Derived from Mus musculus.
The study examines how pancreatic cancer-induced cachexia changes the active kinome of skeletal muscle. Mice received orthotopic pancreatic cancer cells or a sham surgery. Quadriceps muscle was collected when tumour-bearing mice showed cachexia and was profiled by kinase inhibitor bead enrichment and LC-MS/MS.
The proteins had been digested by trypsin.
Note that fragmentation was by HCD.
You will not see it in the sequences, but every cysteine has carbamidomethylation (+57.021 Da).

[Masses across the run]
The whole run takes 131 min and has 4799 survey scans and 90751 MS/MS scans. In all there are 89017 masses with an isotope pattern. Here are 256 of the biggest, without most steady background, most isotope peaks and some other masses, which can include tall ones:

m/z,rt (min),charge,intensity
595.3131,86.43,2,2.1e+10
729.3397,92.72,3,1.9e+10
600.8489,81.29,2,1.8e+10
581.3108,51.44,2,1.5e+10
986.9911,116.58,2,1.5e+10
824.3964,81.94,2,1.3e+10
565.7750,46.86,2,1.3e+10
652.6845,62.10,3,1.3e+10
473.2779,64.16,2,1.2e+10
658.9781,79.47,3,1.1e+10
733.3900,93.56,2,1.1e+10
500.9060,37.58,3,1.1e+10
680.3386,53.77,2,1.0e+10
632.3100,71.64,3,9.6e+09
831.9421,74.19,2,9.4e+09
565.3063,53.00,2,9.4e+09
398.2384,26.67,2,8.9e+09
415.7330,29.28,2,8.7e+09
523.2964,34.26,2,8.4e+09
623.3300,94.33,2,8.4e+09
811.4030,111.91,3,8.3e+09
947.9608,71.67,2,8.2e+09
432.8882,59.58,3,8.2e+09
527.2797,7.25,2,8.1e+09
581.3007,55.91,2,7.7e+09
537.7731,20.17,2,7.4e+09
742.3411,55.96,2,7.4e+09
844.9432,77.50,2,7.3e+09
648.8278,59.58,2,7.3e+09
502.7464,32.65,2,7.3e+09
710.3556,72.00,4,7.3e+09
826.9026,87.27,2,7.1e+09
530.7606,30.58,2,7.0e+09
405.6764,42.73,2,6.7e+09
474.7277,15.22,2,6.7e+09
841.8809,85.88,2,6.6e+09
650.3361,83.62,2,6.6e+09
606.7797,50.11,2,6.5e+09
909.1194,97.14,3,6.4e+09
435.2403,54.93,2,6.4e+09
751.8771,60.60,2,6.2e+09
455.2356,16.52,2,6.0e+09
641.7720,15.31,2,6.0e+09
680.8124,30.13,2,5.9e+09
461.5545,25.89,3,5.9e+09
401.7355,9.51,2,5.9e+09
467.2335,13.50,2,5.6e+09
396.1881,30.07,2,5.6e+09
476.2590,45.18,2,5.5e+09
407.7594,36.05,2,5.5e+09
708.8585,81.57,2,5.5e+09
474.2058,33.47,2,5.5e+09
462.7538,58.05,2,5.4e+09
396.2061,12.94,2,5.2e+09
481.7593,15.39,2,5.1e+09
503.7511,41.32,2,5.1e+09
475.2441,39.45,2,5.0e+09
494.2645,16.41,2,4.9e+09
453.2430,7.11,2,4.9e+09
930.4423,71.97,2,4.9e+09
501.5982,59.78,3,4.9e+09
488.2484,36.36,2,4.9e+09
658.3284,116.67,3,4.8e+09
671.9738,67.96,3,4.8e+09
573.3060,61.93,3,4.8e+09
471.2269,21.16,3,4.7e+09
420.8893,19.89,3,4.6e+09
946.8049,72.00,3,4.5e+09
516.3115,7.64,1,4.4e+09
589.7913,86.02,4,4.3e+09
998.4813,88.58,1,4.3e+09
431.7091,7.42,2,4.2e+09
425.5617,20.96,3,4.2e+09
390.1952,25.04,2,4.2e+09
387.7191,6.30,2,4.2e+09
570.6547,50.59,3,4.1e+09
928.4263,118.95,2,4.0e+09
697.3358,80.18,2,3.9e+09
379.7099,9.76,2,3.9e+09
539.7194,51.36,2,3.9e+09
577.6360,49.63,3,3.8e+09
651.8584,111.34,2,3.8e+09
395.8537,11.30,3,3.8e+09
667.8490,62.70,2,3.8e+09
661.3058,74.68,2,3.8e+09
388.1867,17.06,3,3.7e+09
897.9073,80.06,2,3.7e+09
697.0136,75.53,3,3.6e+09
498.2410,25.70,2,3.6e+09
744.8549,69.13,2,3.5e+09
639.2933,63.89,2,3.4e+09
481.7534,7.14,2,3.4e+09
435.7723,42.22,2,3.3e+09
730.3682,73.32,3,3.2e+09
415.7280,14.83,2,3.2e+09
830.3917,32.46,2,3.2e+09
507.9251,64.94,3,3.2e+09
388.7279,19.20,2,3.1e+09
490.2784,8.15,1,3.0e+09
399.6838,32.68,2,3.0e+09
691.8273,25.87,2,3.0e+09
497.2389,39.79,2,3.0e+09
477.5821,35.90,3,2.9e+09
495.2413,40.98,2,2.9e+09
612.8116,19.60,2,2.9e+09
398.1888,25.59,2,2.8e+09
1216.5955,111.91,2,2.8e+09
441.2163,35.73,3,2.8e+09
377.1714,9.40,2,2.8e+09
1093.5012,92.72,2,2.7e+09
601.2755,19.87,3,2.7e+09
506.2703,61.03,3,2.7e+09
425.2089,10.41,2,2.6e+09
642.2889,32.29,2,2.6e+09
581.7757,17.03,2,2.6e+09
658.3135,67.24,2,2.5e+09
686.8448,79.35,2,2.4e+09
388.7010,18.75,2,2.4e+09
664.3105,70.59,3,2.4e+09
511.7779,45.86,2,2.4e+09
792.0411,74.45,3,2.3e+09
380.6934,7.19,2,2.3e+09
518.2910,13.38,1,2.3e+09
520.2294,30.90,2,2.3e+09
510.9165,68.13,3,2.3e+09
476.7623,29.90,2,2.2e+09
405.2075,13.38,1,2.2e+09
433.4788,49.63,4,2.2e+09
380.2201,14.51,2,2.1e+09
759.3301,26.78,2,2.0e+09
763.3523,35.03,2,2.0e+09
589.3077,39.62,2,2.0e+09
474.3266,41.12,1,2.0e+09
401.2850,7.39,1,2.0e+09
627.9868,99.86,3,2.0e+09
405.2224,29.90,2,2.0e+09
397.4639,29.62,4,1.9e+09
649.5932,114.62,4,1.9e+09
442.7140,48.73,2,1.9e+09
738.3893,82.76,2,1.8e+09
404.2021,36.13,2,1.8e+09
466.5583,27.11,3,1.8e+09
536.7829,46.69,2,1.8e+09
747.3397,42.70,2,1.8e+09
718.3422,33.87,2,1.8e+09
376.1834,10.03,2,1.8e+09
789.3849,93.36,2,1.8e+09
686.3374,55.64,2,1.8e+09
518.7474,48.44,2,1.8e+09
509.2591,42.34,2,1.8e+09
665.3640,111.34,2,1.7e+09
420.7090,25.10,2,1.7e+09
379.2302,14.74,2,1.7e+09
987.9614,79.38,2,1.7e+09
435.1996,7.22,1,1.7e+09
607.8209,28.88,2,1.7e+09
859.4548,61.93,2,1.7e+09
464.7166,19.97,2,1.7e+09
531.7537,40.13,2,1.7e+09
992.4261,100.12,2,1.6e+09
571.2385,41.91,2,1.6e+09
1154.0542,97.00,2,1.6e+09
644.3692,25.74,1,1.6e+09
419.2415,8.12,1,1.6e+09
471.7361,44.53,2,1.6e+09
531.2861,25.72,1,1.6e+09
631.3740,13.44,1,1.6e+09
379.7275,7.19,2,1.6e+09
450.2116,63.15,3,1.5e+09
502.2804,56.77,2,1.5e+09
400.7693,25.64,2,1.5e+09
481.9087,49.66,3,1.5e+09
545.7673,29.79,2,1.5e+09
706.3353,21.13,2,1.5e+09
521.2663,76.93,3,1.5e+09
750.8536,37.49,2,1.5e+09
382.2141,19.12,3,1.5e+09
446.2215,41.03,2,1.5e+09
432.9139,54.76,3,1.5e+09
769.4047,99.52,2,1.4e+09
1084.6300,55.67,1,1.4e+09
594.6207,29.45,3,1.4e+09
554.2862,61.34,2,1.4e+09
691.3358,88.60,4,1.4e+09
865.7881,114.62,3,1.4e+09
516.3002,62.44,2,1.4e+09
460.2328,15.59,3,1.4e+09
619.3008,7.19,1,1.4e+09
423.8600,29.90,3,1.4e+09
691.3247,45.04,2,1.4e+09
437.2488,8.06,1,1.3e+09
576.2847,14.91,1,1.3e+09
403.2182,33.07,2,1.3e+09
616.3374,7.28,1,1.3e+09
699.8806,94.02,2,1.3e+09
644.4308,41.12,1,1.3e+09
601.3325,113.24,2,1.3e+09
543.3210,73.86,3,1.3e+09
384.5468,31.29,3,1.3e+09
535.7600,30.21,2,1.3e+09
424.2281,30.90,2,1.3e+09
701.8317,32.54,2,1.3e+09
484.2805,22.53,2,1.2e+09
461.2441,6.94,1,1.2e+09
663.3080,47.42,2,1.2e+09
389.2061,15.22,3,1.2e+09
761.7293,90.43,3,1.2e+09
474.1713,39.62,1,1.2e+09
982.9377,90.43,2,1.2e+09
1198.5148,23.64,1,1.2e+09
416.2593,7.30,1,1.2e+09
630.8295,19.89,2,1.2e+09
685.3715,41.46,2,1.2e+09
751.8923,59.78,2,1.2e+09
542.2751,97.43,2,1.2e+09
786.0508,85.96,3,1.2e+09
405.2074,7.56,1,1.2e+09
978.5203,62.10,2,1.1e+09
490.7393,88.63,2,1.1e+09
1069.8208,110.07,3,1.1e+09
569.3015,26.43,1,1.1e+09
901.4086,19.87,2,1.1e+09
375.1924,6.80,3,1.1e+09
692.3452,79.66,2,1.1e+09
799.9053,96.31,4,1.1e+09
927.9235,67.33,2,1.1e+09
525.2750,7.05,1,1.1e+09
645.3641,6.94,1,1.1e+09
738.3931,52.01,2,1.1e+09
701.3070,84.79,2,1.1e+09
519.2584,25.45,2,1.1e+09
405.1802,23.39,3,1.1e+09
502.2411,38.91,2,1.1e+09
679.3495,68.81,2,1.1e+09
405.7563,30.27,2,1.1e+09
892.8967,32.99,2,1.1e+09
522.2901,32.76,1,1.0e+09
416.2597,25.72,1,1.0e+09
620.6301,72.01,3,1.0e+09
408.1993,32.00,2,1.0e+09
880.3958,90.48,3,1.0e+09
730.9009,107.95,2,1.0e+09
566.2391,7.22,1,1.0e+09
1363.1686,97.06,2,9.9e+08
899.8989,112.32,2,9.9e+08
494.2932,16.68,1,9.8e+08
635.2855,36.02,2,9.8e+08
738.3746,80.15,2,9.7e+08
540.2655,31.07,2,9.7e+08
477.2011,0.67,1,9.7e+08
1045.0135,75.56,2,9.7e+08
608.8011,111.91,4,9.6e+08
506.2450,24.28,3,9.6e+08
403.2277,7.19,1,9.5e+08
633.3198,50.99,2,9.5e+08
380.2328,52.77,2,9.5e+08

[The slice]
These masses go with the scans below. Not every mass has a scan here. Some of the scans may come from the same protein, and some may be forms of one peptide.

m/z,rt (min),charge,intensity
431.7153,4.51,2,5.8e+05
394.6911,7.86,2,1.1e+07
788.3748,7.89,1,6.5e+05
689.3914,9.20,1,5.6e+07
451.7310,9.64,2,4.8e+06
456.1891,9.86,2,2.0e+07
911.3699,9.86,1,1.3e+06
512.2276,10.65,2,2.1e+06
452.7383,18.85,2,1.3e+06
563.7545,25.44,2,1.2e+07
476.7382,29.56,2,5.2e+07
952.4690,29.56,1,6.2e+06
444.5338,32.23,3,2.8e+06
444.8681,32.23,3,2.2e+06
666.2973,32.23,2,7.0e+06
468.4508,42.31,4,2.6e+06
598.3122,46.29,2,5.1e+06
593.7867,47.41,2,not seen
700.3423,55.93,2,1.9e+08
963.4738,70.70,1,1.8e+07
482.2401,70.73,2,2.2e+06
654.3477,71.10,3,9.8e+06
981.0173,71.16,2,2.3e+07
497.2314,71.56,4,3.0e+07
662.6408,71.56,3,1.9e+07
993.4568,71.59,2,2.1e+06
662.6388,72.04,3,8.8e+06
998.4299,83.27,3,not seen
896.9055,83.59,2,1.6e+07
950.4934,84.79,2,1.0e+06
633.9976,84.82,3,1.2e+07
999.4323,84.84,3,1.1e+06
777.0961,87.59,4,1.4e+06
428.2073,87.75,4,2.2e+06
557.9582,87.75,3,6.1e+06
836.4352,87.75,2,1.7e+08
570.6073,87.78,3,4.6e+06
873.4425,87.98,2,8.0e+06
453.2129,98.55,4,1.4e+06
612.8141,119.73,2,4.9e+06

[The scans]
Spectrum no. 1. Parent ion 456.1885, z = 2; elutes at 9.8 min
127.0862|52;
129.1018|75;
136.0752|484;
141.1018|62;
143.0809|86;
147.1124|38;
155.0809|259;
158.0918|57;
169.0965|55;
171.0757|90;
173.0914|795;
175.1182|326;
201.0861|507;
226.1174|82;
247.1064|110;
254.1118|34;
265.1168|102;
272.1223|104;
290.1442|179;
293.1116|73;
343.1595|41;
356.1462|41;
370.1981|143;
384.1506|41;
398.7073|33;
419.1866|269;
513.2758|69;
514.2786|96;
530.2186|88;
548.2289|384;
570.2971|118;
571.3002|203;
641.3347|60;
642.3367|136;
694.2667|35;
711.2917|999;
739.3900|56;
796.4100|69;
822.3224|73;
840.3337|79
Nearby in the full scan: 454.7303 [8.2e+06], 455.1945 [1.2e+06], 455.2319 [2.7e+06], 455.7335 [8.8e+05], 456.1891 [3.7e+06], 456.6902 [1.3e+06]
Fragment ions: 175.1182 = y1 +R, 290.1442 = y2 +D, 419.1866 = y3 +E, 548.2289 = y4 +E, 711.2917 = y5 +Y, 356.1462 = y5 2+, 840.3337 = y6 +E, 201.0861 = b2 +AE, 158.0918 = y1-NH3, 530.2186 = y4-H2O, 694.2667 = y5-NH3, 822.3224 = y6-H2O, 173.0914 = a2, 265.1168 = internal EY-CO, 293.1116 = internal EY, 136.0752 = Imm-Y
Proposed sequence: AEYEEDR - very strong, 99%

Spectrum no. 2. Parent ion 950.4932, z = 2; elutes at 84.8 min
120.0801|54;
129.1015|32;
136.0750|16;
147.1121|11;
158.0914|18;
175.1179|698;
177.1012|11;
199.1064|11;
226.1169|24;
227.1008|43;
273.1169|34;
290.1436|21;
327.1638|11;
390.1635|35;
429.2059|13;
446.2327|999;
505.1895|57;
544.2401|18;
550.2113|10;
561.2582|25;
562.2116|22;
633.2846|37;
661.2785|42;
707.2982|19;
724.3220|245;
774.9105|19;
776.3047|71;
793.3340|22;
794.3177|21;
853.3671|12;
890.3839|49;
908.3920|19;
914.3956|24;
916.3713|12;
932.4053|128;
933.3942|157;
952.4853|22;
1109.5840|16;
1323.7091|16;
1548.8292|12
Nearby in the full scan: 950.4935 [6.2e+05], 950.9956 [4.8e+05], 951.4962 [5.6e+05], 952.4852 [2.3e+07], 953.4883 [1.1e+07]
Fragment ions: 147.1121 = y1 +K, 1109.5840 = y9, 1323.7091 = y11 +TI, 1548.8292 = y13 +PQ, 774.9105 = y13 2+, 129.1015 = y1-H2O, 177.1012 = a2, 120.0801 = Imm-F, 136.0750 = Imm-Y
Proposed sequence: GFFPQTITQEYEAIKK - strong, 90%

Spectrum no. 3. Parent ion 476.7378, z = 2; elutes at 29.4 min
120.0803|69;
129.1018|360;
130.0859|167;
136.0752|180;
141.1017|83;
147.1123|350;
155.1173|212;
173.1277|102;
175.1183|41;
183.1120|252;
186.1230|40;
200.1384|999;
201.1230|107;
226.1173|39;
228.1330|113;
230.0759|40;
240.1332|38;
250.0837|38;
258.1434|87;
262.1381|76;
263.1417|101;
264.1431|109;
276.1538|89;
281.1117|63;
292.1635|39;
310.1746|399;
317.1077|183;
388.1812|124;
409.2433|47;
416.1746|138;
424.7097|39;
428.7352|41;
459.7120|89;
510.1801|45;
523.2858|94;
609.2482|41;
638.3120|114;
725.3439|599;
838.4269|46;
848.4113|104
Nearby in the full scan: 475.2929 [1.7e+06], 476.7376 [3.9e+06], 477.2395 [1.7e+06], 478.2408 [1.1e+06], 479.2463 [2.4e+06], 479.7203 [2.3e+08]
Fragment ions: 147.1123 = y1 +K, 310.1746 = y2 +Y, 409.2433 = y3 +V, 523.2858 = y4 +N, 638.3120 = y5 +D, 725.3439 = y6 +S, 838.4269 = y7 +L, 228.1330 = b2 +NL, 129.1018 = y1-H2O, 130.0859 = y1-NH3, 292.1635 = y2-H2O, 200.1384 = a2, 173.1277 = internal LS-CO, 183.1120 = internal LS-H2O, 201.1230 = internal LS, 230.0759 = internal DN, 317.1077 = internal SDN, 416.1746 = internal SDNV, 136.0752 = Imm-Y
Proposed sequence: NLSDNVYK - very strong, 99%

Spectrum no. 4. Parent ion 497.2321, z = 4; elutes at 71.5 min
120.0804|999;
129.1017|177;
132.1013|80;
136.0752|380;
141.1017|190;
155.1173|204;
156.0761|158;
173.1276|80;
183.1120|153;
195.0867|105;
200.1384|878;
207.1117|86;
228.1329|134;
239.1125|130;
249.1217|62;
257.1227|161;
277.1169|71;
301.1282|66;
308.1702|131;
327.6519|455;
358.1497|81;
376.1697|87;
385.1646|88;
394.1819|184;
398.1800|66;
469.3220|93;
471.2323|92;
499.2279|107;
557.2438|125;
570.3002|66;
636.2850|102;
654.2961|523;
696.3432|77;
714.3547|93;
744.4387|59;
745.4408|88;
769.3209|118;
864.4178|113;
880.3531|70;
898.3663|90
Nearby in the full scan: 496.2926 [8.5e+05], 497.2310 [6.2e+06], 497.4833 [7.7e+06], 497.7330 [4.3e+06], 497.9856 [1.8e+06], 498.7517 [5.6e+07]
Fragment ions: 156.0761 = y1 +H, 257.1227 = y2 +T, 394.1819 = y3 +H, 557.2438 = y4 +Y, 654.2961 = y5 +P, 327.6519 = y5 2+, 769.3209 = y6 +D, 385.1646 = y6 2+, 898.3663 = y7 +E, 228.1329 = b2 +NI, 239.1125 = y2-H2O, 376.1697 = y3-H2O, 636.2850 = y5-H2O, 880.3531 = y7-H2O, 200.1384 = a2, 195.0867 = internal GH, 249.1217 = internal FE-CO, 277.1169 = internal FE, 301.1282 = internal HY, 308.1702 = internal LGH, 358.1497 = internal GHY, 398.1800 = internal PYH, 471.2323 = internal LGHY, 499.2279 = internal PYHT, 120.0804 = Imm-F, 136.0752 = Imm-Y
Proposed sequence: NILGHYVGSFEDPYHTH - very strong, 99%

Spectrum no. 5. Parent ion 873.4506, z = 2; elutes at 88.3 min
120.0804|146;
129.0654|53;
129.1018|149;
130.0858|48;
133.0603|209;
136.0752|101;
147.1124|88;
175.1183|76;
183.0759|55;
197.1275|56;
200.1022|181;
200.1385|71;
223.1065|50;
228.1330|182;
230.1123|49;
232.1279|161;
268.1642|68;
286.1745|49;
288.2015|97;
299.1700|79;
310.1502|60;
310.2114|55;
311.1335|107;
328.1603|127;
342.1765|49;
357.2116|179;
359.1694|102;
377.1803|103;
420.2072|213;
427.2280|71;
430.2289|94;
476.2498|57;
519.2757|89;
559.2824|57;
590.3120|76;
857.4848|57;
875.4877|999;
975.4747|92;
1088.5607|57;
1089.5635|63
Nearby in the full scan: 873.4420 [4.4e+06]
Fragment ions: 133.0603 = y1 +N, 232.1279 = y2 +V, 559.2824 = y5 +QAQ, 377.1803 = b3 +FTQ, 476.2498 = b4 +V, 975.4747 = b9, 1088.5607 = b10 +L, 342.1765 = y3-H2O, 359.1694 = b3-H2O, 299.1700 = internal VQA, 310.2114 = internal PVL, 328.1603 = internal QAQ, 427.2280 = internal VQAQ, 430.2289 = internal TQVT, 120.0804 = Imm-F, 1089.5635 = b10 iso1
Proposed sequence: FTQVTDSPVLVQAQVN - strong, 90%

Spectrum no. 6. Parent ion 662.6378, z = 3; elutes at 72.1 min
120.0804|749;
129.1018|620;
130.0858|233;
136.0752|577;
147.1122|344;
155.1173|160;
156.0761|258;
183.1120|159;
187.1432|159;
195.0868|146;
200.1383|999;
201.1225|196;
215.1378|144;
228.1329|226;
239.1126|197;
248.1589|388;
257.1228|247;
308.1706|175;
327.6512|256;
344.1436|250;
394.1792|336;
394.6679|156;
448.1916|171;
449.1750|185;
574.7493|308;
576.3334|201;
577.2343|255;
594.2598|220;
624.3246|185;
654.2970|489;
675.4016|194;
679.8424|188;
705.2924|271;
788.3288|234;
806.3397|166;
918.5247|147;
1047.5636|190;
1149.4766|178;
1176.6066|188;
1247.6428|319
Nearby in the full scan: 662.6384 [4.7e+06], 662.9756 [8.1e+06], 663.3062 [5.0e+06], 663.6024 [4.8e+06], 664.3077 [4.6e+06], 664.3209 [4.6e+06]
The same neutral mass as scan 4, at another charge. Shared peaks include that scan's b2, y1, y2, y3, y5 and y5 2+.
Fragment ions: 156.0761 = y1 +H, 257.1228 = y2 +T, 394.1792 = y3 +H, 654.2970 = y5 +PY, 327.6512 = y5 2+, 228.1329 = b2 +NI, 239.1126 = y2-H2O, 200.1383 = a2, 308.1706 = internal LGH, 120.0804 = Imm-F, 136.0752 = Imm-Y
Proposed sequence: NILGHYVGSFEDPYHTH - moderate, 80%

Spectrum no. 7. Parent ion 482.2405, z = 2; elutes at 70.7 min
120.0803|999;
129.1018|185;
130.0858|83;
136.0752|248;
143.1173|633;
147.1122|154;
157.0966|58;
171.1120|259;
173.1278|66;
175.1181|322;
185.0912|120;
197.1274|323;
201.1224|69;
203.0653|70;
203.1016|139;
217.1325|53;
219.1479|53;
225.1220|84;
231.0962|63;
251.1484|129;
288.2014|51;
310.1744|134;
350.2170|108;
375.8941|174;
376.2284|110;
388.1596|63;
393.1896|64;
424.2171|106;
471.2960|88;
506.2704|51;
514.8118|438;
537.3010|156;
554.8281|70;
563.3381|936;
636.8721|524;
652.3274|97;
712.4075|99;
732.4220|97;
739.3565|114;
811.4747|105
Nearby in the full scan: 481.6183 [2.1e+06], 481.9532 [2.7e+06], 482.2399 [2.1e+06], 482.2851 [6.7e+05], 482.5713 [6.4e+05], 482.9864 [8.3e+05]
Fragment ions: 147.1122 = y1 +K, 310.1744 = y2 +Y, 424.2171 = y3 +N, 537.3010 = y4 +L, 652.3274 = y5 +D, 739.3565 = y6 +S, 225.1220 = b2 +(-17.03)-QL, 129.1018 = y1-H2O, 130.0858 = y1-NH3, 197.1274 = a2, 136.0752 = Imm-Y
Proposed sequence: (-17.03)-QLSDLNYK - very strong, 99%

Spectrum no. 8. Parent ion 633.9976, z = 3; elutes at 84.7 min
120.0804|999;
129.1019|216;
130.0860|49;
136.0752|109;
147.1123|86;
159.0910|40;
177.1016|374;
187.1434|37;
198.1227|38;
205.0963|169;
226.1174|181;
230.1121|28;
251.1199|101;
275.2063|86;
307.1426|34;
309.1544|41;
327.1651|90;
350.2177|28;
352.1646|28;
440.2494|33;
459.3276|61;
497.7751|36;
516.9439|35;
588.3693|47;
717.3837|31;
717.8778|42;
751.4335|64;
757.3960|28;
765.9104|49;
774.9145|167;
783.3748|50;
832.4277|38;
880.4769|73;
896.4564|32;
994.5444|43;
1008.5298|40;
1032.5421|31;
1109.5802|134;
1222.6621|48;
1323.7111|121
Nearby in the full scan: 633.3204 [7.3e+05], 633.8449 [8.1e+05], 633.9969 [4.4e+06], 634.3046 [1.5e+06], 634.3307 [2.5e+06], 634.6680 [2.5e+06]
The same neutral mass as scan 2, at another charge and at about the same time. Shared peaks include scan 2's y1, y9, y11 and y13 2+.
Fragment ions: 147.1123 = y1 +K, 275.2063 = y2 +K, 459.3276 = y4 +AI, 588.3693 = y5 +E, 751.4335 = y6 +Y, 880.4769 = y7 +E, 1008.5298 = y8 +Q, 1109.5802 = y9 +T, 1222.6621 = y10 +I, 1323.7111 = y11 +T, 774.9145 = y13 2+ +PQ, 516.9439 = y13 3+, 205.0963 = b2 +GF, 352.1646 = b3 +F, 129.1019 = y1-H2O, 130.0860 = y1-NH3, 717.3837 = y12-H2O 2+, 717.8778 = y12-NH3 2+, 765.9104 = y13-H2O 2+, 177.1016 = a2, 198.1227 = internal PQ-CO, 226.1174 = internal PQ, 230.1121 = internal QT, 309.1544 = internal PQT-H2O, 327.1651 = internal PQT, 440.2494 = internal PQTI, 120.0804 = Imm-F, 136.0752 = Imm-Y
Proposed sequence: GFFPQTITQEYEAIKK - very strong, 99%

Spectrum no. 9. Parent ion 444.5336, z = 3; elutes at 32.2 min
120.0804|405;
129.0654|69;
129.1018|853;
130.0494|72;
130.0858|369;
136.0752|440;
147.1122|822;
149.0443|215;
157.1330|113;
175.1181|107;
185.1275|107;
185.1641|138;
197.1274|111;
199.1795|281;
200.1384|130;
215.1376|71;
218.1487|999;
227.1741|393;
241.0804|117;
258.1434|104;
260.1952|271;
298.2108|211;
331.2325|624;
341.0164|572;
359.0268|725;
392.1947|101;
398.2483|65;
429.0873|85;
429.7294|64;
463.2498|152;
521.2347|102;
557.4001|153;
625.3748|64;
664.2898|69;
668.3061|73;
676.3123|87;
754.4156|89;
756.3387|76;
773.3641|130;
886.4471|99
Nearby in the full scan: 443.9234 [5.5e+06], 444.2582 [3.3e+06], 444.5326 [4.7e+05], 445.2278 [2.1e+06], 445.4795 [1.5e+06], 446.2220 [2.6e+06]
Fragment ions: 147.1122 = y1 +K, 392.1947 = y3 +NM, 521.2347 = y4 +E, 668.3061 = y5 +F, 664.2898 = b5, 129.1018 = y1-H2O, 130.0858 = y1-NH3, 120.0804 = Imm-F, 136.0752 = Imm-Y
Proposed sequence: KYQEDFENMK - strong, 90%
Probable second peptide in the scan: KKEEEELIALK (3+, m/z 443.92): 260.1952 = y2, 331.2325 = y3, 557.4001 = y5, 773.3641 = b6, 886.4471 = b7

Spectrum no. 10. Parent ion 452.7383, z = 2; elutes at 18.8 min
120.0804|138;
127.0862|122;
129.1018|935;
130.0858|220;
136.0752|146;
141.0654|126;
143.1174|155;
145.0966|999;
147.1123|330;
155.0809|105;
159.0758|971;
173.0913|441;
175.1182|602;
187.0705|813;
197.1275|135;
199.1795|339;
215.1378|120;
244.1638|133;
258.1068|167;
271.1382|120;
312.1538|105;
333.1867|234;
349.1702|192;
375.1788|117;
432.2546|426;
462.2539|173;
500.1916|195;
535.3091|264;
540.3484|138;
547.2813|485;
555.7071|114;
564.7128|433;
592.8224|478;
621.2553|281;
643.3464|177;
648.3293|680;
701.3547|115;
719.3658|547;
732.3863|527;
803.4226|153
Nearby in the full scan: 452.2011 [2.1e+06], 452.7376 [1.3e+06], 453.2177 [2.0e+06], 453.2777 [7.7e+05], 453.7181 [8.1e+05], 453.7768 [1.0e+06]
Fragment ions: 147.1123 = y1 +K, 349.1702 = y3 +SD, 462.2539 = y4 +L, 732.3863 = y7 +GNV, 803.4226 = y8 +A, 173.0913 = b2 +TA, 129.1018 = y1-H2O, 130.0858 = y1-NH3, 155.0809 = b2-H2O, 145.0966 = a2, 271.1382 = internal GNV
Proposed sequence: TAGNVLSDK - very strong, 99%

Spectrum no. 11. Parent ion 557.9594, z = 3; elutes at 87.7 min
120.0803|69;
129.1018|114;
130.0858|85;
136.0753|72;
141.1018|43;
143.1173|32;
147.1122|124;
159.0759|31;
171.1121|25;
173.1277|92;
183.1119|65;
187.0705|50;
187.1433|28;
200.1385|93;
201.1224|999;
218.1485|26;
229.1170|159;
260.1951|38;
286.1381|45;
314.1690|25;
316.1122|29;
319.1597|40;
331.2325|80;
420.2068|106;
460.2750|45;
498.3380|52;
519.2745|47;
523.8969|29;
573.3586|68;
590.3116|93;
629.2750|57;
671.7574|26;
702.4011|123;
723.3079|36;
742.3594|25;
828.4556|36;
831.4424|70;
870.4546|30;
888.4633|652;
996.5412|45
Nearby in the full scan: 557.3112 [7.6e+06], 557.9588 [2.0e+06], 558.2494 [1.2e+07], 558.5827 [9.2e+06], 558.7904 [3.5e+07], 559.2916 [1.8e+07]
Fragment ions: 498.3380 = y4, 828.4556 = y7 +SEN, 996.5412 = y9 +PA, 187.0705 = b2 +AD, 159.0759 = a2, 136.0753 = Imm-Y
Proposed sequence: ADYNVLPASENPLLR - strong, 90%
Probable second peptide in the scan: TVNTKRVIQYFATIAVTGDK (4+, m/z 557.06): 147.1122 = y1, 201.1224 = b2, 319.1597 = y3, 420.2068 = y4, 519.2745 = y5, 590.3116 = y6

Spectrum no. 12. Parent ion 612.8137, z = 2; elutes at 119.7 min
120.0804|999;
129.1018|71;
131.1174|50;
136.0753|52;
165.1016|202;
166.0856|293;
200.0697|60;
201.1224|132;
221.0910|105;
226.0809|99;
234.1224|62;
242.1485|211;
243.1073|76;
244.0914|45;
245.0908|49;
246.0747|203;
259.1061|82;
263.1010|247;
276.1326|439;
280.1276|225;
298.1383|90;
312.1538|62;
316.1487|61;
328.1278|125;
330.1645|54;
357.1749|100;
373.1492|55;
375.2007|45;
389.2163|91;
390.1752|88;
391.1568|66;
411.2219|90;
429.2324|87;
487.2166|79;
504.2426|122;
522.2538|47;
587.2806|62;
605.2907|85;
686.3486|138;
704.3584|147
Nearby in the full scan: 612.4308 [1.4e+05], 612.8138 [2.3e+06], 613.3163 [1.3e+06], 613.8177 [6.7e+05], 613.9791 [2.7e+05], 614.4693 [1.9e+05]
Fragment ions: 166.0856 = y1 +F, 280.1276 = y2 +N, 276.1326 = b2 +FQ, 389.2163 = b3 +L, 504.2426 = b4 +D, 605.2907 = b5 +T, 704.3584 = b6 +V, 263.1010 = y2-NH3, 390.1752 = y3-H2O, 391.1568 = y3-NH3, 259.1061 = b2-NH3, 487.2166 = b4-NH3, 587.2806 = b5-H2O, 686.3486 = b6-H2O, 201.1224 = internal TV, 242.1485 = internal QL, 243.1073 = internal QN, 298.1383 = internal DTV-H2O, 312.1538 = internal LDT-H2O, 316.1487 = internal DTV, 330.1645 = internal LDT, 357.1749 = internal QLD, 429.2324 = internal LDTV, 120.0804 = Imm-F
Proposed sequence: FQLDTVLQNF - very strong, 99%

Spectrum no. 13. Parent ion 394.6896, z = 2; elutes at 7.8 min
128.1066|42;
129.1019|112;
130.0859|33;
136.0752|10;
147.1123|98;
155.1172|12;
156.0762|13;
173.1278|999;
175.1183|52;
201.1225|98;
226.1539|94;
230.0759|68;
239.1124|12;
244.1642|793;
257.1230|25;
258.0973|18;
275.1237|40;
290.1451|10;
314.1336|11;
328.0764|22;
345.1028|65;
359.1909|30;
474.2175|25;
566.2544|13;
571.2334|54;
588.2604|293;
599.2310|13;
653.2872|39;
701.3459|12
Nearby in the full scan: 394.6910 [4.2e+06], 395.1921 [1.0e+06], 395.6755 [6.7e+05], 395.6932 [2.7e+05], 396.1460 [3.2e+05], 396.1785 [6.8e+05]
Fragment ions: 147.1123 = y1 +K, 244.1642 = y2 +P, 359.1909 = y3 +D, 474.2175 = y4 +D, 588.2604 = y5 +N, 701.3459 = y6 +I, 201.1225 = b2 +SI, 129.1019 = y1-H2O, 130.0859 = y1-NH3, 226.1539 = y2-H2O, 571.2334 = y5-NH3, 173.1278 = a2, 230.0759 = internal ND, 345.1028 = internal NDD
Proposed sequence: SINDDPK - very strong, 99%

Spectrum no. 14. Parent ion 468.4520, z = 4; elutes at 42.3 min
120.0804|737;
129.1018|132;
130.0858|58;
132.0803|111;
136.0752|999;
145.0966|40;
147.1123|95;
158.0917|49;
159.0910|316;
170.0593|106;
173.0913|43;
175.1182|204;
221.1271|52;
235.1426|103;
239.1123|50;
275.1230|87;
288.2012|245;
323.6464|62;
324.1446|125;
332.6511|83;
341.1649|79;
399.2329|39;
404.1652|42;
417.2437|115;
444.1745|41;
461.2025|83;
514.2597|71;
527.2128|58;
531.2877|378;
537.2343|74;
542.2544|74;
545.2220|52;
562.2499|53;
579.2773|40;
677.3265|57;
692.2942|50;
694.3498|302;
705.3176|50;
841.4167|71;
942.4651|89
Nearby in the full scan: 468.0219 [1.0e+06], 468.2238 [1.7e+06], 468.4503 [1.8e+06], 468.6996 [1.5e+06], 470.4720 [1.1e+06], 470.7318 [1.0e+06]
Fragment ions: 147.1123 = y1 +K, 537.2343 = y8 2+, 129.1018 = y1-H2O, 130.0858 = y1-NH3, 235.1426 = a2, 120.0804 = Imm-F, 136.0752 = Imm-Y
Proposed sequence: YVGSFEDPYHTHCMK - weak, 55%

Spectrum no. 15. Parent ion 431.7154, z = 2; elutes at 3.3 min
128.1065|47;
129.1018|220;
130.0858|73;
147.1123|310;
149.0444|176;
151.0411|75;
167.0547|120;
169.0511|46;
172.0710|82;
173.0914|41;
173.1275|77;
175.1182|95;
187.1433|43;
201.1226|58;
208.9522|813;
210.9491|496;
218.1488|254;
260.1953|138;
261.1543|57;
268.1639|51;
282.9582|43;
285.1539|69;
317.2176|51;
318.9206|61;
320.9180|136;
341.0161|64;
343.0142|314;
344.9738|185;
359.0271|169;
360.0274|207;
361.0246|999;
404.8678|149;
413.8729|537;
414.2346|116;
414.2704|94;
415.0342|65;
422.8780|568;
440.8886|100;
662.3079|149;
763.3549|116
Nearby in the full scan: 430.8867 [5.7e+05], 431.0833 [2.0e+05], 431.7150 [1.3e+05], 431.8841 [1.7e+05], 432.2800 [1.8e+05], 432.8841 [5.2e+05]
Fragment ions: 147.1123 = y1 +K, 662.3079 = y6, 763.3549 = y7 +T, 201.1226 = b2 +VT, 129.1018 = y1-H2O, 130.0858 = y1-NH3, 173.1275 = a2
Proposed sequence: VTAQNSDK - strong, 90%

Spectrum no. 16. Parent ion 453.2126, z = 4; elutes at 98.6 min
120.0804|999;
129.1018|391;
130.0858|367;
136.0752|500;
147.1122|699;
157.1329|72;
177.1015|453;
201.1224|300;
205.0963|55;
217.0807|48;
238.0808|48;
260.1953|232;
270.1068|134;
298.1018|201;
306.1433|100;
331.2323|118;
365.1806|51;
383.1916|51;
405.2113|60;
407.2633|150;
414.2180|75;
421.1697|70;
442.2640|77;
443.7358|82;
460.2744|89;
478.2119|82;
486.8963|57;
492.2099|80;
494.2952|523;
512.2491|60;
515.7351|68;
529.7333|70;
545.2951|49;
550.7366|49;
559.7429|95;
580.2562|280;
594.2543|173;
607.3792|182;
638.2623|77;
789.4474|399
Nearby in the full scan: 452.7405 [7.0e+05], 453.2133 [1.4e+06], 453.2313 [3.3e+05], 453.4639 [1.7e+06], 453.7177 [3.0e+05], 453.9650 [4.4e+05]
Fragment ions: 147.1122 = y1 +K, 260.1953 = y2 +I, 331.2323 = y3 +A, 460.2744 = y4 +E, 205.0963 = b2 +GF, 129.1018 = y1-H2O, 130.0858 = y1-NH3, 442.2640 = y4-H2O, 177.1015 = a2, 120.0804 = Imm-F, 136.0752 = Imm-Y
Proposed sequence: GFFPQTITQEYEAIK plus a calcium ion in place of two protons (+37.947 Da), site not determined - weak, 40%

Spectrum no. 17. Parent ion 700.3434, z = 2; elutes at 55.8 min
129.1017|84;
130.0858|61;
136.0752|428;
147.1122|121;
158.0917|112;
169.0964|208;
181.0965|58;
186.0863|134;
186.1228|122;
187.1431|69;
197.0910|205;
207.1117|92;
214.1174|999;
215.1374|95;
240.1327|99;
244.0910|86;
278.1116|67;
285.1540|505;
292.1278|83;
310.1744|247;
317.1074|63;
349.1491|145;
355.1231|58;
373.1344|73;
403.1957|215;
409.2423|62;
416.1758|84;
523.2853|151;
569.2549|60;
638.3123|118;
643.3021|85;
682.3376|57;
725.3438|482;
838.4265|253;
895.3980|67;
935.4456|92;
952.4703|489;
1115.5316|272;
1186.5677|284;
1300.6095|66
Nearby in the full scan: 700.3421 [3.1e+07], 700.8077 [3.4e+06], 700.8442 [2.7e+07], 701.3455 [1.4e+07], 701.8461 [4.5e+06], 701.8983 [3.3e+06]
Compared with scan 3, this peptide measures about 447.21 Da heavier. The peaks in common include scan 3's y1, y2, y3, y4, y5, y6 and y7.
Fragment ions: 147.1122 = y1 +K, 310.1744 = y2 +Y, 409.2423 = y3 +V, 523.2853 = y4 +N, 638.3123 = y5 +D, 725.3438 = y6 +S, 838.4265 = y7 +L, 952.4703 = y8 +N, 1115.5316 = y9 +Y, 1186.5677 = y10 +A, 1300.6095 = y11 +N, 214.1174 = b2 +VN, 285.1540 = b3 +A, 129.1017 = y1-H2O, 130.0858 = y1-NH3, 935.4456 = y8-NH3, 197.0910 = b2-NH3, 186.1228 = a2, 158.0917 = internal NA-CO, 186.0863 = internal NA, 278.1116 = internal YN, 317.1074 = internal SDN, 349.1491 = internal NAY, 416.1758 = internal SDNV, 136.0752 = Imm-Y
Proposed sequence: VNAYNLSDNVYK - very strong, 99%

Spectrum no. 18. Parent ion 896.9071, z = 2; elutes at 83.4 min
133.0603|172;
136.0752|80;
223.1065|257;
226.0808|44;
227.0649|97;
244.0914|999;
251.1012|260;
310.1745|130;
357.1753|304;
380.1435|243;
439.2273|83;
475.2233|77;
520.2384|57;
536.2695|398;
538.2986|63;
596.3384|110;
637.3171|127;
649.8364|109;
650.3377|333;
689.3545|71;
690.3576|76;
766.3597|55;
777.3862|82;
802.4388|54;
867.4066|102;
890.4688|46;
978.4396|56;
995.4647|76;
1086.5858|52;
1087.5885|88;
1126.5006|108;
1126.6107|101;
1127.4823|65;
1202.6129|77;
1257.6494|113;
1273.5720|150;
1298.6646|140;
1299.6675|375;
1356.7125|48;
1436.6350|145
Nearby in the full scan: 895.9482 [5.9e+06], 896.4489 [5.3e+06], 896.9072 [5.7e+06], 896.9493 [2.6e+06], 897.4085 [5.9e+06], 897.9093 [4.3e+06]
Fragment ions: 310.1745 = y2 +YK, 536.2695 = y4 +PE, 637.3171 = y5 +T, 766.3597 = y6 +E, 867.4066 = y7 +T, 995.4647 = y8 +Q, 1126.5006 = y9 +M, 1273.5720 = y10 +F, 1436.6350 = y11 +Y, 244.0914 = b2 +DQ, 357.1753 = b3 +I, 520.2384 = b4 +Y, 978.4396 = y8-NH3, 226.0808 = b2-H2O, 227.0649 = b2-NH3, 136.0752 = Imm-Y
Proposed sequence: DQIYFMQTETPEYK - very strong, 99%

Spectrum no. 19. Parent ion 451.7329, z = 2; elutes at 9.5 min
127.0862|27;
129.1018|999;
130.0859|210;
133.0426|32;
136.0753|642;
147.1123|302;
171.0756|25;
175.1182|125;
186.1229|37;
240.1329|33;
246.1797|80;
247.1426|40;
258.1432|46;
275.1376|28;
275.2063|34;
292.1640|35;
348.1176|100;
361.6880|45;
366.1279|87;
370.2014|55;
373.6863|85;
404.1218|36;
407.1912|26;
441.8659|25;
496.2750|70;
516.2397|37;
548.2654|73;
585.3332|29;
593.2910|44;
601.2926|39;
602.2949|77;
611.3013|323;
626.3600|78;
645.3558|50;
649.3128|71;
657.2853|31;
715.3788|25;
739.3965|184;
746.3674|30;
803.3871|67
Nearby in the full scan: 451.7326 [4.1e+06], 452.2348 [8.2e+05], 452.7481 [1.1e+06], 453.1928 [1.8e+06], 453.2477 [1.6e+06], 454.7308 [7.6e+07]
Fragment ions: 147.1123 = y1 +K, 246.1797 = y2 +V, 496.2750 = y4 +SY, 611.3013 = y5 +D, 739.3965 = y6 +K, 370.2014 = y6 2+, 292.1640 = b2 +YK, 407.1912 = b3 +D, 657.2853 = b5 +SY, 129.1018 = y1-H2O, 130.0859 = y1-NH3, 593.2910 = y5-H2O, 361.6880 = y6-NH3 2+, 275.1376 = b2-NH3, 348.1176 = internal DSY-H2O, 366.1279 = internal DSY, 136.0753 = Imm-Y
Proposed sequence: YKDSYVK - very strong, 98%
Probable second peptide in the scan: VGPTGATGDK (2+, m/z 451.73): 548.2654 = y6, 649.3128 = y7, 746.3674 = y8, 803.3871 = y9

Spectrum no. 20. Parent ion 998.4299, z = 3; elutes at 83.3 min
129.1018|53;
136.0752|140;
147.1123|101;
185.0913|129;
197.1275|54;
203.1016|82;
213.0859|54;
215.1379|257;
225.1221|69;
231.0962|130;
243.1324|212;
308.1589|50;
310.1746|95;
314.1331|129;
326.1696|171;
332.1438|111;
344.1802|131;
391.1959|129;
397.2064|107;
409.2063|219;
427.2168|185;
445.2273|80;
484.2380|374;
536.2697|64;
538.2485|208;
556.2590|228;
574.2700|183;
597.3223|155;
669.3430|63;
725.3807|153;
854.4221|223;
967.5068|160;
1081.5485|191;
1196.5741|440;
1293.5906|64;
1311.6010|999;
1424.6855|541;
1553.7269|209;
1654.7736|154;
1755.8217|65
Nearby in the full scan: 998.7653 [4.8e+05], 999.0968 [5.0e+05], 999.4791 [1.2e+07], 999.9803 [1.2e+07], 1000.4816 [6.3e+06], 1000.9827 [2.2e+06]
Fragment ions: 147.1123 = y1 +K, 310.1746 = y2 +Y, 536.2697 = y4 +PE, 129.1018 = y1-H2O, 136.0752 = Imm-Y
Proposed sequence: YQEDFENMKDQIYFM(+15.99)QTETPEYK - weak, 50%; or YQEDFENM(+15.99)KDQIYFMQTETPEYK - very weak, 5%

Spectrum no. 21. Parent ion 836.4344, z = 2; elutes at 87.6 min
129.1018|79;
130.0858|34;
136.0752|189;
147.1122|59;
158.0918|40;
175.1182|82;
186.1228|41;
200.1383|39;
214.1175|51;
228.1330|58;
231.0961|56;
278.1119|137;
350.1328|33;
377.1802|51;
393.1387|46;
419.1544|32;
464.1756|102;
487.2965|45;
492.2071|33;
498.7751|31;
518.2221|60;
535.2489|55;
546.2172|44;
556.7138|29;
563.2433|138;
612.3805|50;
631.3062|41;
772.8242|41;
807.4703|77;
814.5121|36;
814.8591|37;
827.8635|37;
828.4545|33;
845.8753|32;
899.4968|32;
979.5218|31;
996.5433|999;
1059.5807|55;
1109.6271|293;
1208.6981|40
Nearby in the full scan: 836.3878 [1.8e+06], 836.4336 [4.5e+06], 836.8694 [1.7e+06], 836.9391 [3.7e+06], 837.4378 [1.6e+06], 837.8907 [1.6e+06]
Fragment ions: 175.1182 = y1 +R, 612.3805 = y5, 828.4545 = y7 +SE, 899.4968 = y8 +A, 996.5433 = y9 +P, 498.7751 = y9 2+, 1109.6271 = y10 +L, 1208.6981 = y11 +V, 350.1328 = b3 +ADY, 464.1756 = b4 +N, 563.2433 = b5 +V, 158.0918 = y1-NH3, 979.5218 = y9-NH3, 546.2172 = b5-NH3, 535.2489 = a5, 186.1228 = internal NV-CO, 214.1175 = internal NV, 278.1119 = internal YN, 377.1802 = internal YNV, 393.1387 = internal DYN, 492.2071 = internal DYNV, 136.0752 = Imm-Y
Proposed sequence: ADYNVLPASENPLLR - very strong, 99%

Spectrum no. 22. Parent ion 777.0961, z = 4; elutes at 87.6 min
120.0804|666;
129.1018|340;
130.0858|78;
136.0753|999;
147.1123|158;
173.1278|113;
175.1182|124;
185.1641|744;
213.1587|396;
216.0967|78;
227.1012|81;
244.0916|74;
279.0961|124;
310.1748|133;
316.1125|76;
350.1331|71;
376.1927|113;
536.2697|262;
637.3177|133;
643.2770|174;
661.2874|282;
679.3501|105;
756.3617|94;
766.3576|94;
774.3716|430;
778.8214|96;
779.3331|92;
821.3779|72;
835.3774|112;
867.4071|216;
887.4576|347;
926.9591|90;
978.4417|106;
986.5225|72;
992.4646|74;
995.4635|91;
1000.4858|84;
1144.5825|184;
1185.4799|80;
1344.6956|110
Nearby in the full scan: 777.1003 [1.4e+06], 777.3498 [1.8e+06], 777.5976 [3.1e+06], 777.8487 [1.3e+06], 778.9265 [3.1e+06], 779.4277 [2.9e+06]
Relative to scan 18, this peptide measures about 1312.56 Da heavier. The peaks in common include scan 18's y2, y4, y5, y6, y7 and y8.
Fragment ions: 147.1123 = y1 +K, 310.1748 = y2 +Y, 536.2697 = y4 +PE, 637.3177 = y5 +T, 766.3576 = y6 +E, 867.4071 = y7 +T, 995.4635 = y8 +Q, 1185.4799 = b9, 835.3774 = b13 2+, 129.1018 = y1-H2O, 130.0858 = y1-NH3, 978.4417 = y8-NH3, 216.0967 = internal EN-CO, 227.1012 = internal PE, 244.0916 = internal EN, 120.0804 = Imm-F, 136.0753 = Imm-Y
Proposed sequence: KYQEDFENMKDQIYFMQTETPEYK - strong, 90%

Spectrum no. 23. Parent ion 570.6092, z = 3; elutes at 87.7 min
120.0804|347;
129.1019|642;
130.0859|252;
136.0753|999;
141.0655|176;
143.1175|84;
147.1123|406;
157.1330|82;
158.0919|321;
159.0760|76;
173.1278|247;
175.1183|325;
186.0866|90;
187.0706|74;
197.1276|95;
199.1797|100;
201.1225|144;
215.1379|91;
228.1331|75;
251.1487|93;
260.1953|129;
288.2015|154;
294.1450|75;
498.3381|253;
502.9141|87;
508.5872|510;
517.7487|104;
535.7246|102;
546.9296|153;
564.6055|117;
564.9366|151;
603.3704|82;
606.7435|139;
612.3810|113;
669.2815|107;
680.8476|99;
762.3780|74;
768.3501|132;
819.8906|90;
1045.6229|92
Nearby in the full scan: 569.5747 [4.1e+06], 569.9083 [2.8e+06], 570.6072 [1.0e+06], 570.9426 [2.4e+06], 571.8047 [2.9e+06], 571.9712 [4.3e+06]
Relative to scan 21, this peptide measures about 37.95 Da heavier. The peaks in common include that scan's y1 and y5. Shifted by that mass, divided by the ion's charge: that scan's y9 2+ to 517.7487.
Fragment ions: 175.1183 = y1 +R, 288.2015 = y2 +L, 498.3381 = y4 +PL, 612.3810 = y5 +N, 517.7487 = y9 2+, 680.8476 = y12 2+ +NVL, 762.3780 = y13 2+ +Y, 508.5872 = y13 3+, 819.8906 = y14 2+ +D, 546.9296 = y14 3+, 187.0706 = b2 +AD, 158.0919 = y1-NH3, 159.0760 = a2, 564.6055 = parent-H2O 3+, 564.9366 = parent-NH3 3+, 136.0753 = Imm-Y
Proposed sequence: ADYNVLPASENPLLR plus a calcium ion in place of two protons (+37.947 Da), site not determined - strong, 90%

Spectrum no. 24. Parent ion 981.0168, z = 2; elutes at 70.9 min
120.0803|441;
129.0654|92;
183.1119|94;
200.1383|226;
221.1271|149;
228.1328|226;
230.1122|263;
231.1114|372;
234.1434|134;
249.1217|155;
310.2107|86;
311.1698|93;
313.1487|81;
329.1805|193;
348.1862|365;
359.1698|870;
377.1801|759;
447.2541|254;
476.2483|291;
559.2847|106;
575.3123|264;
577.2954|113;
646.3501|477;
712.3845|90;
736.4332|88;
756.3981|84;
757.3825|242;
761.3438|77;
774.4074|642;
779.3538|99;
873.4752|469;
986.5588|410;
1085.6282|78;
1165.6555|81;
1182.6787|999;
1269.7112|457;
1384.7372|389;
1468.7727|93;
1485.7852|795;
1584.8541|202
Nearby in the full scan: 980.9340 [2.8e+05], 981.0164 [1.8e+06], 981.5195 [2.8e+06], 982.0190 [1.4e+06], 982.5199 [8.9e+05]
Against scan 5, this peptide measures about 215.13 Da heavier. Recurring here: that scan's b3 and b4. Moved by the same mass: scan 5's y1 to 348.1862 (y3 here), y2 to 447.2541 (y4 here), y5 to 774.4074 (y7 here).
Fragment ions: 234.1434 = y2 +SK, 348.1862 = y3 +N, 447.2541 = y4 +V, 575.3123 = y5 +Q, 646.3501 = y6 +A, 774.4074 = y7 +Q, 873.4752 = y8 +V, 986.5588 = y9 +L, 1085.6282 = y10 +V, 1182.6787 = y11 +P, 1269.7112 = y12 +S, 1384.7372 = y13 +D, 1485.7852 = y14 +T, 1584.8541 = y15 +V, 249.1217 = b2 +FT, 377.1801 = b3 +Q, 476.2483 = b4 +V, 577.2954 = b5 +T, 779.3538 = b7 +DS, 756.3981 = y7-H2O, 757.3825 = y7-NH3, 1165.6555 = y11-NH3, 231.1114 = b2-H2O, 359.1698 = b3-H2O, 559.2847 = b5-H2O, 761.3438 = b7-H2O, 221.1271 = a2, 200.1383 = internal QV-CO, 228.1328 = internal QV, 230.1122 = internal TQ, 310.2107 = internal PVL, 311.1698 = internal TQV-H2O, 329.1805 = internal TQV, 120.0803 = Imm-F
Proposed sequence: FTQVTDSPVLVQAQVNSK - very strong, 99%

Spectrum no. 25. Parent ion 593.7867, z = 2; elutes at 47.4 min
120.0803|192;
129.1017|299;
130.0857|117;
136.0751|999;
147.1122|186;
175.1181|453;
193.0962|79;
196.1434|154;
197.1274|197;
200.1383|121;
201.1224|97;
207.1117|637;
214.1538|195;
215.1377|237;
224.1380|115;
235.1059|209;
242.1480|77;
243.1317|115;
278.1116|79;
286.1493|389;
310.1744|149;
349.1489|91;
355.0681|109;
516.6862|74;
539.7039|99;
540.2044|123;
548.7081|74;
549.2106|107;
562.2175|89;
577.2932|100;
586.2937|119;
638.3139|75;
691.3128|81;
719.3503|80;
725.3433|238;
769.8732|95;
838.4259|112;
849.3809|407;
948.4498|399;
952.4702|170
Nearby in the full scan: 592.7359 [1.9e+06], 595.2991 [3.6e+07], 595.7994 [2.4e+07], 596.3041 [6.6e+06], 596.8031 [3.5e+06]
Compared with scan 17, the neutral mass is about 213.11 Da lighter. The peaks in common include scan 17's y1, y2, y5, y6, y7 and y8.
Fragment ions: 147.1122 = y1 +K, 310.1744 = y2 +Y, 638.3139 = y5 +DNV, 725.3433 = y6 +S, 838.4259 = y7 +L, 952.4702 = y8 +N, 235.1059 = b2 +AY, 349.1489 = b3 +N, 129.1017 = y1-H2O, 130.0857 = y1-NH3, 207.1117 = a2, 136.0751 = Imm-Y
Proposed sequence: AYNLSDNVYK - very strong, 99%

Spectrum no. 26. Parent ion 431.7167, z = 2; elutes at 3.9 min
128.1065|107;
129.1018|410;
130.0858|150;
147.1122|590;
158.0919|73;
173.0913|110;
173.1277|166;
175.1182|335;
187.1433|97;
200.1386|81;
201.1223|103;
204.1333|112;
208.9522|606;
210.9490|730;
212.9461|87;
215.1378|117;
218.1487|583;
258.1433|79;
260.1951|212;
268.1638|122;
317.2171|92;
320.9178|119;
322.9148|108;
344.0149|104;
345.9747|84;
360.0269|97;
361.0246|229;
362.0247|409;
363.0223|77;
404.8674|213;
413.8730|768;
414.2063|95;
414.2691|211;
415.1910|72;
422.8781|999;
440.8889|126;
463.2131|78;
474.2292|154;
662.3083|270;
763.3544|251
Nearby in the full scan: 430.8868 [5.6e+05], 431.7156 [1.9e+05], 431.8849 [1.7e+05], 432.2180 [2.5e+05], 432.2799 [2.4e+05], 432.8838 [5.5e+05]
The same precursor as scan 15. Recurring here: scan 15's b2, y1, y6 and y7.
Fragment ions: 147.1122 = y1 +K, 463.2131 = y4 +NSD, 662.3083 = y6 +AQ, 763.3544 = y7 +T, 201.1223 = b2 +VT, 129.1018 = y1-H2O, 130.0858 = y1-NH3, 173.1277 = a2
Proposed sequence: VTAQNSDK - very strong, 98%

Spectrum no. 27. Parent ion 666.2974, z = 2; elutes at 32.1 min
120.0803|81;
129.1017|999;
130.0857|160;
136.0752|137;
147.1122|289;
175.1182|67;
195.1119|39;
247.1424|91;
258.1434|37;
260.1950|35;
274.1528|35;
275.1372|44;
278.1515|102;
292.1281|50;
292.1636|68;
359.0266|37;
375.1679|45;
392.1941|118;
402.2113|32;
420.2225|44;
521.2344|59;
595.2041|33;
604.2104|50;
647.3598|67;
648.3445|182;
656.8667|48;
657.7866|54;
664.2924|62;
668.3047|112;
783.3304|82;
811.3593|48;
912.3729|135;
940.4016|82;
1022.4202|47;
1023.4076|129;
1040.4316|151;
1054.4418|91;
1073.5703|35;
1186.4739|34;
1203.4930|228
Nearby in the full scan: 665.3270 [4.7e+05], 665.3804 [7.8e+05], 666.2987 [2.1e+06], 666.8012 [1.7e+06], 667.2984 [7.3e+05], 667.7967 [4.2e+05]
The same neutral mass as scan 9, at another charge and at about the same time. Recurring here: that scan's b5, y1, y3, y4 and y5.
Fragment ions: 147.1122 = y1 +K, 278.1515 = y2 +M, 392.1941 = y3 +N, 521.2344 = y4 +E, 668.3047 = y5 +F, 783.3304 = y6 +D, 912.3729 = y7 +E, 1040.4316 = y8 +Q, 1203.4930 = y9 +Y, 292.1636 = b2 +KY, 420.2225 = b3 +Q, 664.2924 = b5 +ED, 811.3593 = b6 +F, 940.4016 = b7 +E, 1054.4418 = b8 +N, 129.1017 = y1-H2O, 130.0857 = y1-NH3, 375.1679 = y3-NH3, 1022.4202 = y8-H2O, 1023.4076 = y8-NH3, 1186.4739 = y9-NH3, 274.1528 = b2-H2O, 275.1372 = b2-NH3, 402.2113 = b3-H2O, 657.7866 = parent-NH3 2+, 292.1281 = internal YQ, 120.0803 = Imm-F, 136.0752 = Imm-Y
Proposed sequence: KYQEDFENMK - very strong, 99%

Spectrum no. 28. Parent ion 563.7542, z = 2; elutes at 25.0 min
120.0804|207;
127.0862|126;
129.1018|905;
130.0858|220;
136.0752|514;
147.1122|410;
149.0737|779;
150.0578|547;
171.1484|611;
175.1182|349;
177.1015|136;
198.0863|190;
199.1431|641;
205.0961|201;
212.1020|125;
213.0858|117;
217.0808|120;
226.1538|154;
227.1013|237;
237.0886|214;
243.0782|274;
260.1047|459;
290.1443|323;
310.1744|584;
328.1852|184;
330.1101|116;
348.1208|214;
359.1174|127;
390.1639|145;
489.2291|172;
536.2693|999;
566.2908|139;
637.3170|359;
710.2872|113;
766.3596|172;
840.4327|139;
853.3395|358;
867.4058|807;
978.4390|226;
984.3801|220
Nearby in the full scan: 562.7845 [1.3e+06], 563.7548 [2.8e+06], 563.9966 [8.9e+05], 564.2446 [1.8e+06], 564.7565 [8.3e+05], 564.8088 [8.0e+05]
Against scan 18, this peptide measures about 666.31 Da lighter. The peaks in common include that scan's y2, y4, y5, y6 and y7.
Fragment ions: 147.1122 = y1 +K, 310.1744 = y2 +Y, 536.2693 = y4 +PE, 637.3170 = y5 +T, 766.3596 = y6 +E, 867.4058 = y7 +T, 260.1047 = b2 +MQ, 129.1018 = y1-H2O, 130.0858 = y1-NH3, 978.4390 = y8-NH3, 489.2291 = y8-H2O 2+, 243.0782 = b2-NH3, 227.1013 = internal PE, 390.1639 = internal PEY, 136.0752 = Imm-Y
Proposed sequence: MQTETPEYK - very strong, 99%

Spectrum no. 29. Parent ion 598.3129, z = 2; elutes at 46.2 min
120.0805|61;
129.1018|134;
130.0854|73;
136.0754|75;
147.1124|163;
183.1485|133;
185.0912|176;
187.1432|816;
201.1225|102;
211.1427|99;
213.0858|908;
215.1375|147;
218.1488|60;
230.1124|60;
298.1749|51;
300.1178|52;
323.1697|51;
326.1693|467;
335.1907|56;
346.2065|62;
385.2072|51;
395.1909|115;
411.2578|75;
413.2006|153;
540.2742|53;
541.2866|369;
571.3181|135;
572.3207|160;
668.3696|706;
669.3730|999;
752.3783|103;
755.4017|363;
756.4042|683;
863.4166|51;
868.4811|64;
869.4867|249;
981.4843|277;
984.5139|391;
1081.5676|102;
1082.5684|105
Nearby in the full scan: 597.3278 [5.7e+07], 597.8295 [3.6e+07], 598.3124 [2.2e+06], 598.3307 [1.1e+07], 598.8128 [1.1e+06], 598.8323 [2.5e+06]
Fragment ions: 147.1124 = y1 +K, 752.3783 = y6, 981.4843 = y8 +TQ, 215.1375 = b2 +TI, 129.1018 = y1-H2O, 130.0854 = y1-NH3, 863.4166 = y7-NH3, 298.1749 = b3-H2O, 187.1432 = a2, 136.0754 = Imm-Y
Proposed sequence: TITQEYEAIK - moderate, 65%

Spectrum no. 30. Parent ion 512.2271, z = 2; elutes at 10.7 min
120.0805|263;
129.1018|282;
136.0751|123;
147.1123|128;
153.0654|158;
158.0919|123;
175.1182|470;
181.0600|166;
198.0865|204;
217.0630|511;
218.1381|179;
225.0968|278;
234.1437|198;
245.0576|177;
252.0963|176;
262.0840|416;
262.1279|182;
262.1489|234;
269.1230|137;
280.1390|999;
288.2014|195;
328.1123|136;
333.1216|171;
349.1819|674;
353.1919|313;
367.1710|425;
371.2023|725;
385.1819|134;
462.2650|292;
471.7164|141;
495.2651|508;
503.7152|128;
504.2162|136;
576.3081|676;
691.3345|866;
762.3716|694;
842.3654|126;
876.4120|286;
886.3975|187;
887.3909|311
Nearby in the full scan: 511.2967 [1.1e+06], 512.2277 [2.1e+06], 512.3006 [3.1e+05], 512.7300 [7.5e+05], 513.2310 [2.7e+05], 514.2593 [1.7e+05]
Fragment ions: 175.1182 = y1 +R, 262.1489 = y2 +S, 349.1819 = y3 +S, 462.2650 = y4 +L, 576.3081 = y5 +N, 691.3345 = y6 +D, 762.3716 = y7 +A, 876.4120 = y8 +N, 262.0840 = b2 +M(+15.99)N, 333.1216 = b3 +A, 158.0919 = y1-NH3, 198.0865 = b2-CH4SO, 245.0576 = b2-NH3, 269.1230 = b3-CH4SO, 503.7152 = parent-NH3 2+, 504.2162 = parent-NH3 2+ iso1
Proposed sequence: M(+15.99)NADNLSSR - very strong, 99%

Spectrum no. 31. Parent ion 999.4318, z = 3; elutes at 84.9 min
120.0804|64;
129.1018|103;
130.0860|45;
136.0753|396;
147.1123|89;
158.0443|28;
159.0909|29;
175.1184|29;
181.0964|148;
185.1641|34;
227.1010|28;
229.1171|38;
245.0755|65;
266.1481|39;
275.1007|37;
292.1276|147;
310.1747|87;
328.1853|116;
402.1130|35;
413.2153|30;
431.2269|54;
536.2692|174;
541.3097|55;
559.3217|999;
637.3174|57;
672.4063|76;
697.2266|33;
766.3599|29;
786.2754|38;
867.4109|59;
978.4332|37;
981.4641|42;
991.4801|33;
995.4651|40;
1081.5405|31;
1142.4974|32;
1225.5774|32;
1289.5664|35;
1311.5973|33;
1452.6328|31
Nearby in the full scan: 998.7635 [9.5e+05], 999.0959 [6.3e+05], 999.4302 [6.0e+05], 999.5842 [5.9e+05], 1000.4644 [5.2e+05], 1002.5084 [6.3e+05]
Fragment ions: 147.1123 = y1 +K, 310.1747 = y2 +Y, 536.2692 = y4 +PE, 637.3174 = y5 +T, 766.3599 = y6 +E, 867.4109 = y7 +T, 995.4651 = y8 +Q, 1142.4974 = y9 +M(+15.99), 1289.5664 = y10 +F, 1452.6328 = y11 +Y, 292.1276 = b2 +YQ, 129.1018 = y1-H2O, 130.0860 = y1-NH3, 978.4332 = y8-NH3, 1225.5774 = y10-CH4SO, 275.1007 = b2-NH3, 120.0804 = Imm-F, 136.0753 = Imm-Y
Proposed sequence: YQEDFENMKDQIYFM(+15.99)QTETPEYK as its M+3 isotope - strong, 95%

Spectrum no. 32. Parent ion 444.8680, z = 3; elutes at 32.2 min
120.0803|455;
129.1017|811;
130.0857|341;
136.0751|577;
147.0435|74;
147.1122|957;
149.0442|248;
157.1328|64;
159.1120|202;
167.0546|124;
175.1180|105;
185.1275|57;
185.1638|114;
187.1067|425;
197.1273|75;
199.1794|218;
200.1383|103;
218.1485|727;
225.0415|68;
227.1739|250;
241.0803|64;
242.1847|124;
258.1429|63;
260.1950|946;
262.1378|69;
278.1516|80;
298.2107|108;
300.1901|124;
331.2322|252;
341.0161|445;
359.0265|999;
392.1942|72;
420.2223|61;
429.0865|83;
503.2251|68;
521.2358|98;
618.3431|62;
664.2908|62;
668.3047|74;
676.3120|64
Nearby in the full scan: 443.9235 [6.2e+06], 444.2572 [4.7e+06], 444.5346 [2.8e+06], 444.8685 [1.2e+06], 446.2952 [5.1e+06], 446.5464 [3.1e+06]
Fragment ions: 147.1122 = y1 +K, 278.1516 = y2 +M, 392.1942 = y3 +N, 521.2358 = y4 +E, 668.3047 = y5 +F, 420.2223 = b3 +KYQ, 664.2908 = b5 +ED, 129.1017 = y1-H2O, 130.0857 = y1-NH3, 503.2251 = y4-H2O, 120.0803 = Imm-F, 136.0751 = Imm-Y
Proposed sequence: KYQEDFENMK as its M+1 isotope - very strong, 99%

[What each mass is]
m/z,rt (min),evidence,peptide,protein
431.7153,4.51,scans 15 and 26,VTAQNSDK,Neb
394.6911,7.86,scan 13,SINDDPK,Neb
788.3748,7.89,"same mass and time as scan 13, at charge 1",SINDDPK,Neb
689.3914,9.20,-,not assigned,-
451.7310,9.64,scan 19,YKDSYVK,Neb
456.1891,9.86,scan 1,AEYEEDR,Neb
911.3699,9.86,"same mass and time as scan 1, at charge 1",AEYEEDR,Neb
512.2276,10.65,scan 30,M(+15.99)NADNLSSR,Neb
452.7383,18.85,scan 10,TAGNVLSDK,Neb
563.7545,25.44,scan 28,MQTETPEYK,Neb
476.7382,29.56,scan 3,NLSDNVYK,Neb
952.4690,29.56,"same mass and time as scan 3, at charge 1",NLSDNVYK,Neb
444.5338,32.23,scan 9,KYQEDFENMK,Neb
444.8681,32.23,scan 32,KYQEDFENMK as its M+1 isotope,Neb
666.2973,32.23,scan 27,KYQEDFENMK,Neb
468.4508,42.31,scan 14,YVGSFEDPYHTHCMK (uncertain),"Neb, if the peptide is right"
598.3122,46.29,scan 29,TITQEYEAIK (uncertain),"Neb, if the peptide is right"
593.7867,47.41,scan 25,AYNLSDNVYK,Neb
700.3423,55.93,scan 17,VNAYNLSDNVYK,Neb
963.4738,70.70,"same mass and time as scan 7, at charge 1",(-17.03)-QLSDLNYK,Neb
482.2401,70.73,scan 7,(-17.03)-QLSDLNYK,Neb
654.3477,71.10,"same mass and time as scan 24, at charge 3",FTQVTDSPVLVQAQVNSK,Neb
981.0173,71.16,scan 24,FTQVTDSPVLVQAQVNSK,Neb
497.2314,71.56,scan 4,NILGHYVGSFEDPYHTH,Neb
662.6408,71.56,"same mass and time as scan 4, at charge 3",NILGHYVGSFEDPYHTH,Neb
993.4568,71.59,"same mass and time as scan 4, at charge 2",NILGHYVGSFEDPYHTH,Neb
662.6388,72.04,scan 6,NILGHYVGSFEDPYHTH (uncertain),"Neb, if the peptide is right"
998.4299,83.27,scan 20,YQEDFENMKDQIYFM(+15.99)QTETPEYK (uncertain),"Neb, if the peptide is right"
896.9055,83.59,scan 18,DQIYFMQTETPEYK,Neb
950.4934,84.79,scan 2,GFFPQTITQEYEAIKK,Neb
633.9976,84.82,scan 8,GFFPQTITQEYEAIKK,Neb
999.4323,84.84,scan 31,YQEDFENMKDQIYFM(+15.99)QTETPEYK as its M+3 isotope,Neb
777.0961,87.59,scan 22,KYQEDFENMKDQIYFMQTETPEYK,Neb
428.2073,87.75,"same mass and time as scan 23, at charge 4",ADYNVLPASENPLLR + a calcium ion in place of two protons (+37.947 Da) (site open),Neb
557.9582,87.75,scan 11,ADYNVLPASENPLLR,Neb
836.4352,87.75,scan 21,ADYNVLPASENPLLR,Neb
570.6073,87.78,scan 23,"ADYNVLPASENPLLR and a calcium ion in place of two protons (+37.947 Da), position not fixed by the fragments",Neb
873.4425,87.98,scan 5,FTQVTDSPVLVQAQVN,Neb
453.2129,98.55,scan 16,"GFFPQTITQEYEAIK, carrying a calcium ion in place of two protons (+37.947 Da) at an undetermined site (only a guess)","Neb, if the peptide is right"
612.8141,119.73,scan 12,FQLDTVLQNF,Neb

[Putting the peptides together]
- Scans 1, 2, 3, 4, 5, 7, 8, 9, 10, 11, 12, 13, 15, 17, 18, 19, 21, 22, 23, 24, 25, 26, 27, 28, 30, 31 and 32: 21 peptides of Nebulin (Neb, A0A571BF58). These scans cover residues 297-329, 354-368, 372-380, 402-411, 424-440, 444-451, 455-461, 464-479, 497-522, 546-557, 608-614 and 664-670 of its 7523 residues. Scans 6, 14, 16, 20 and 29 may belong here too.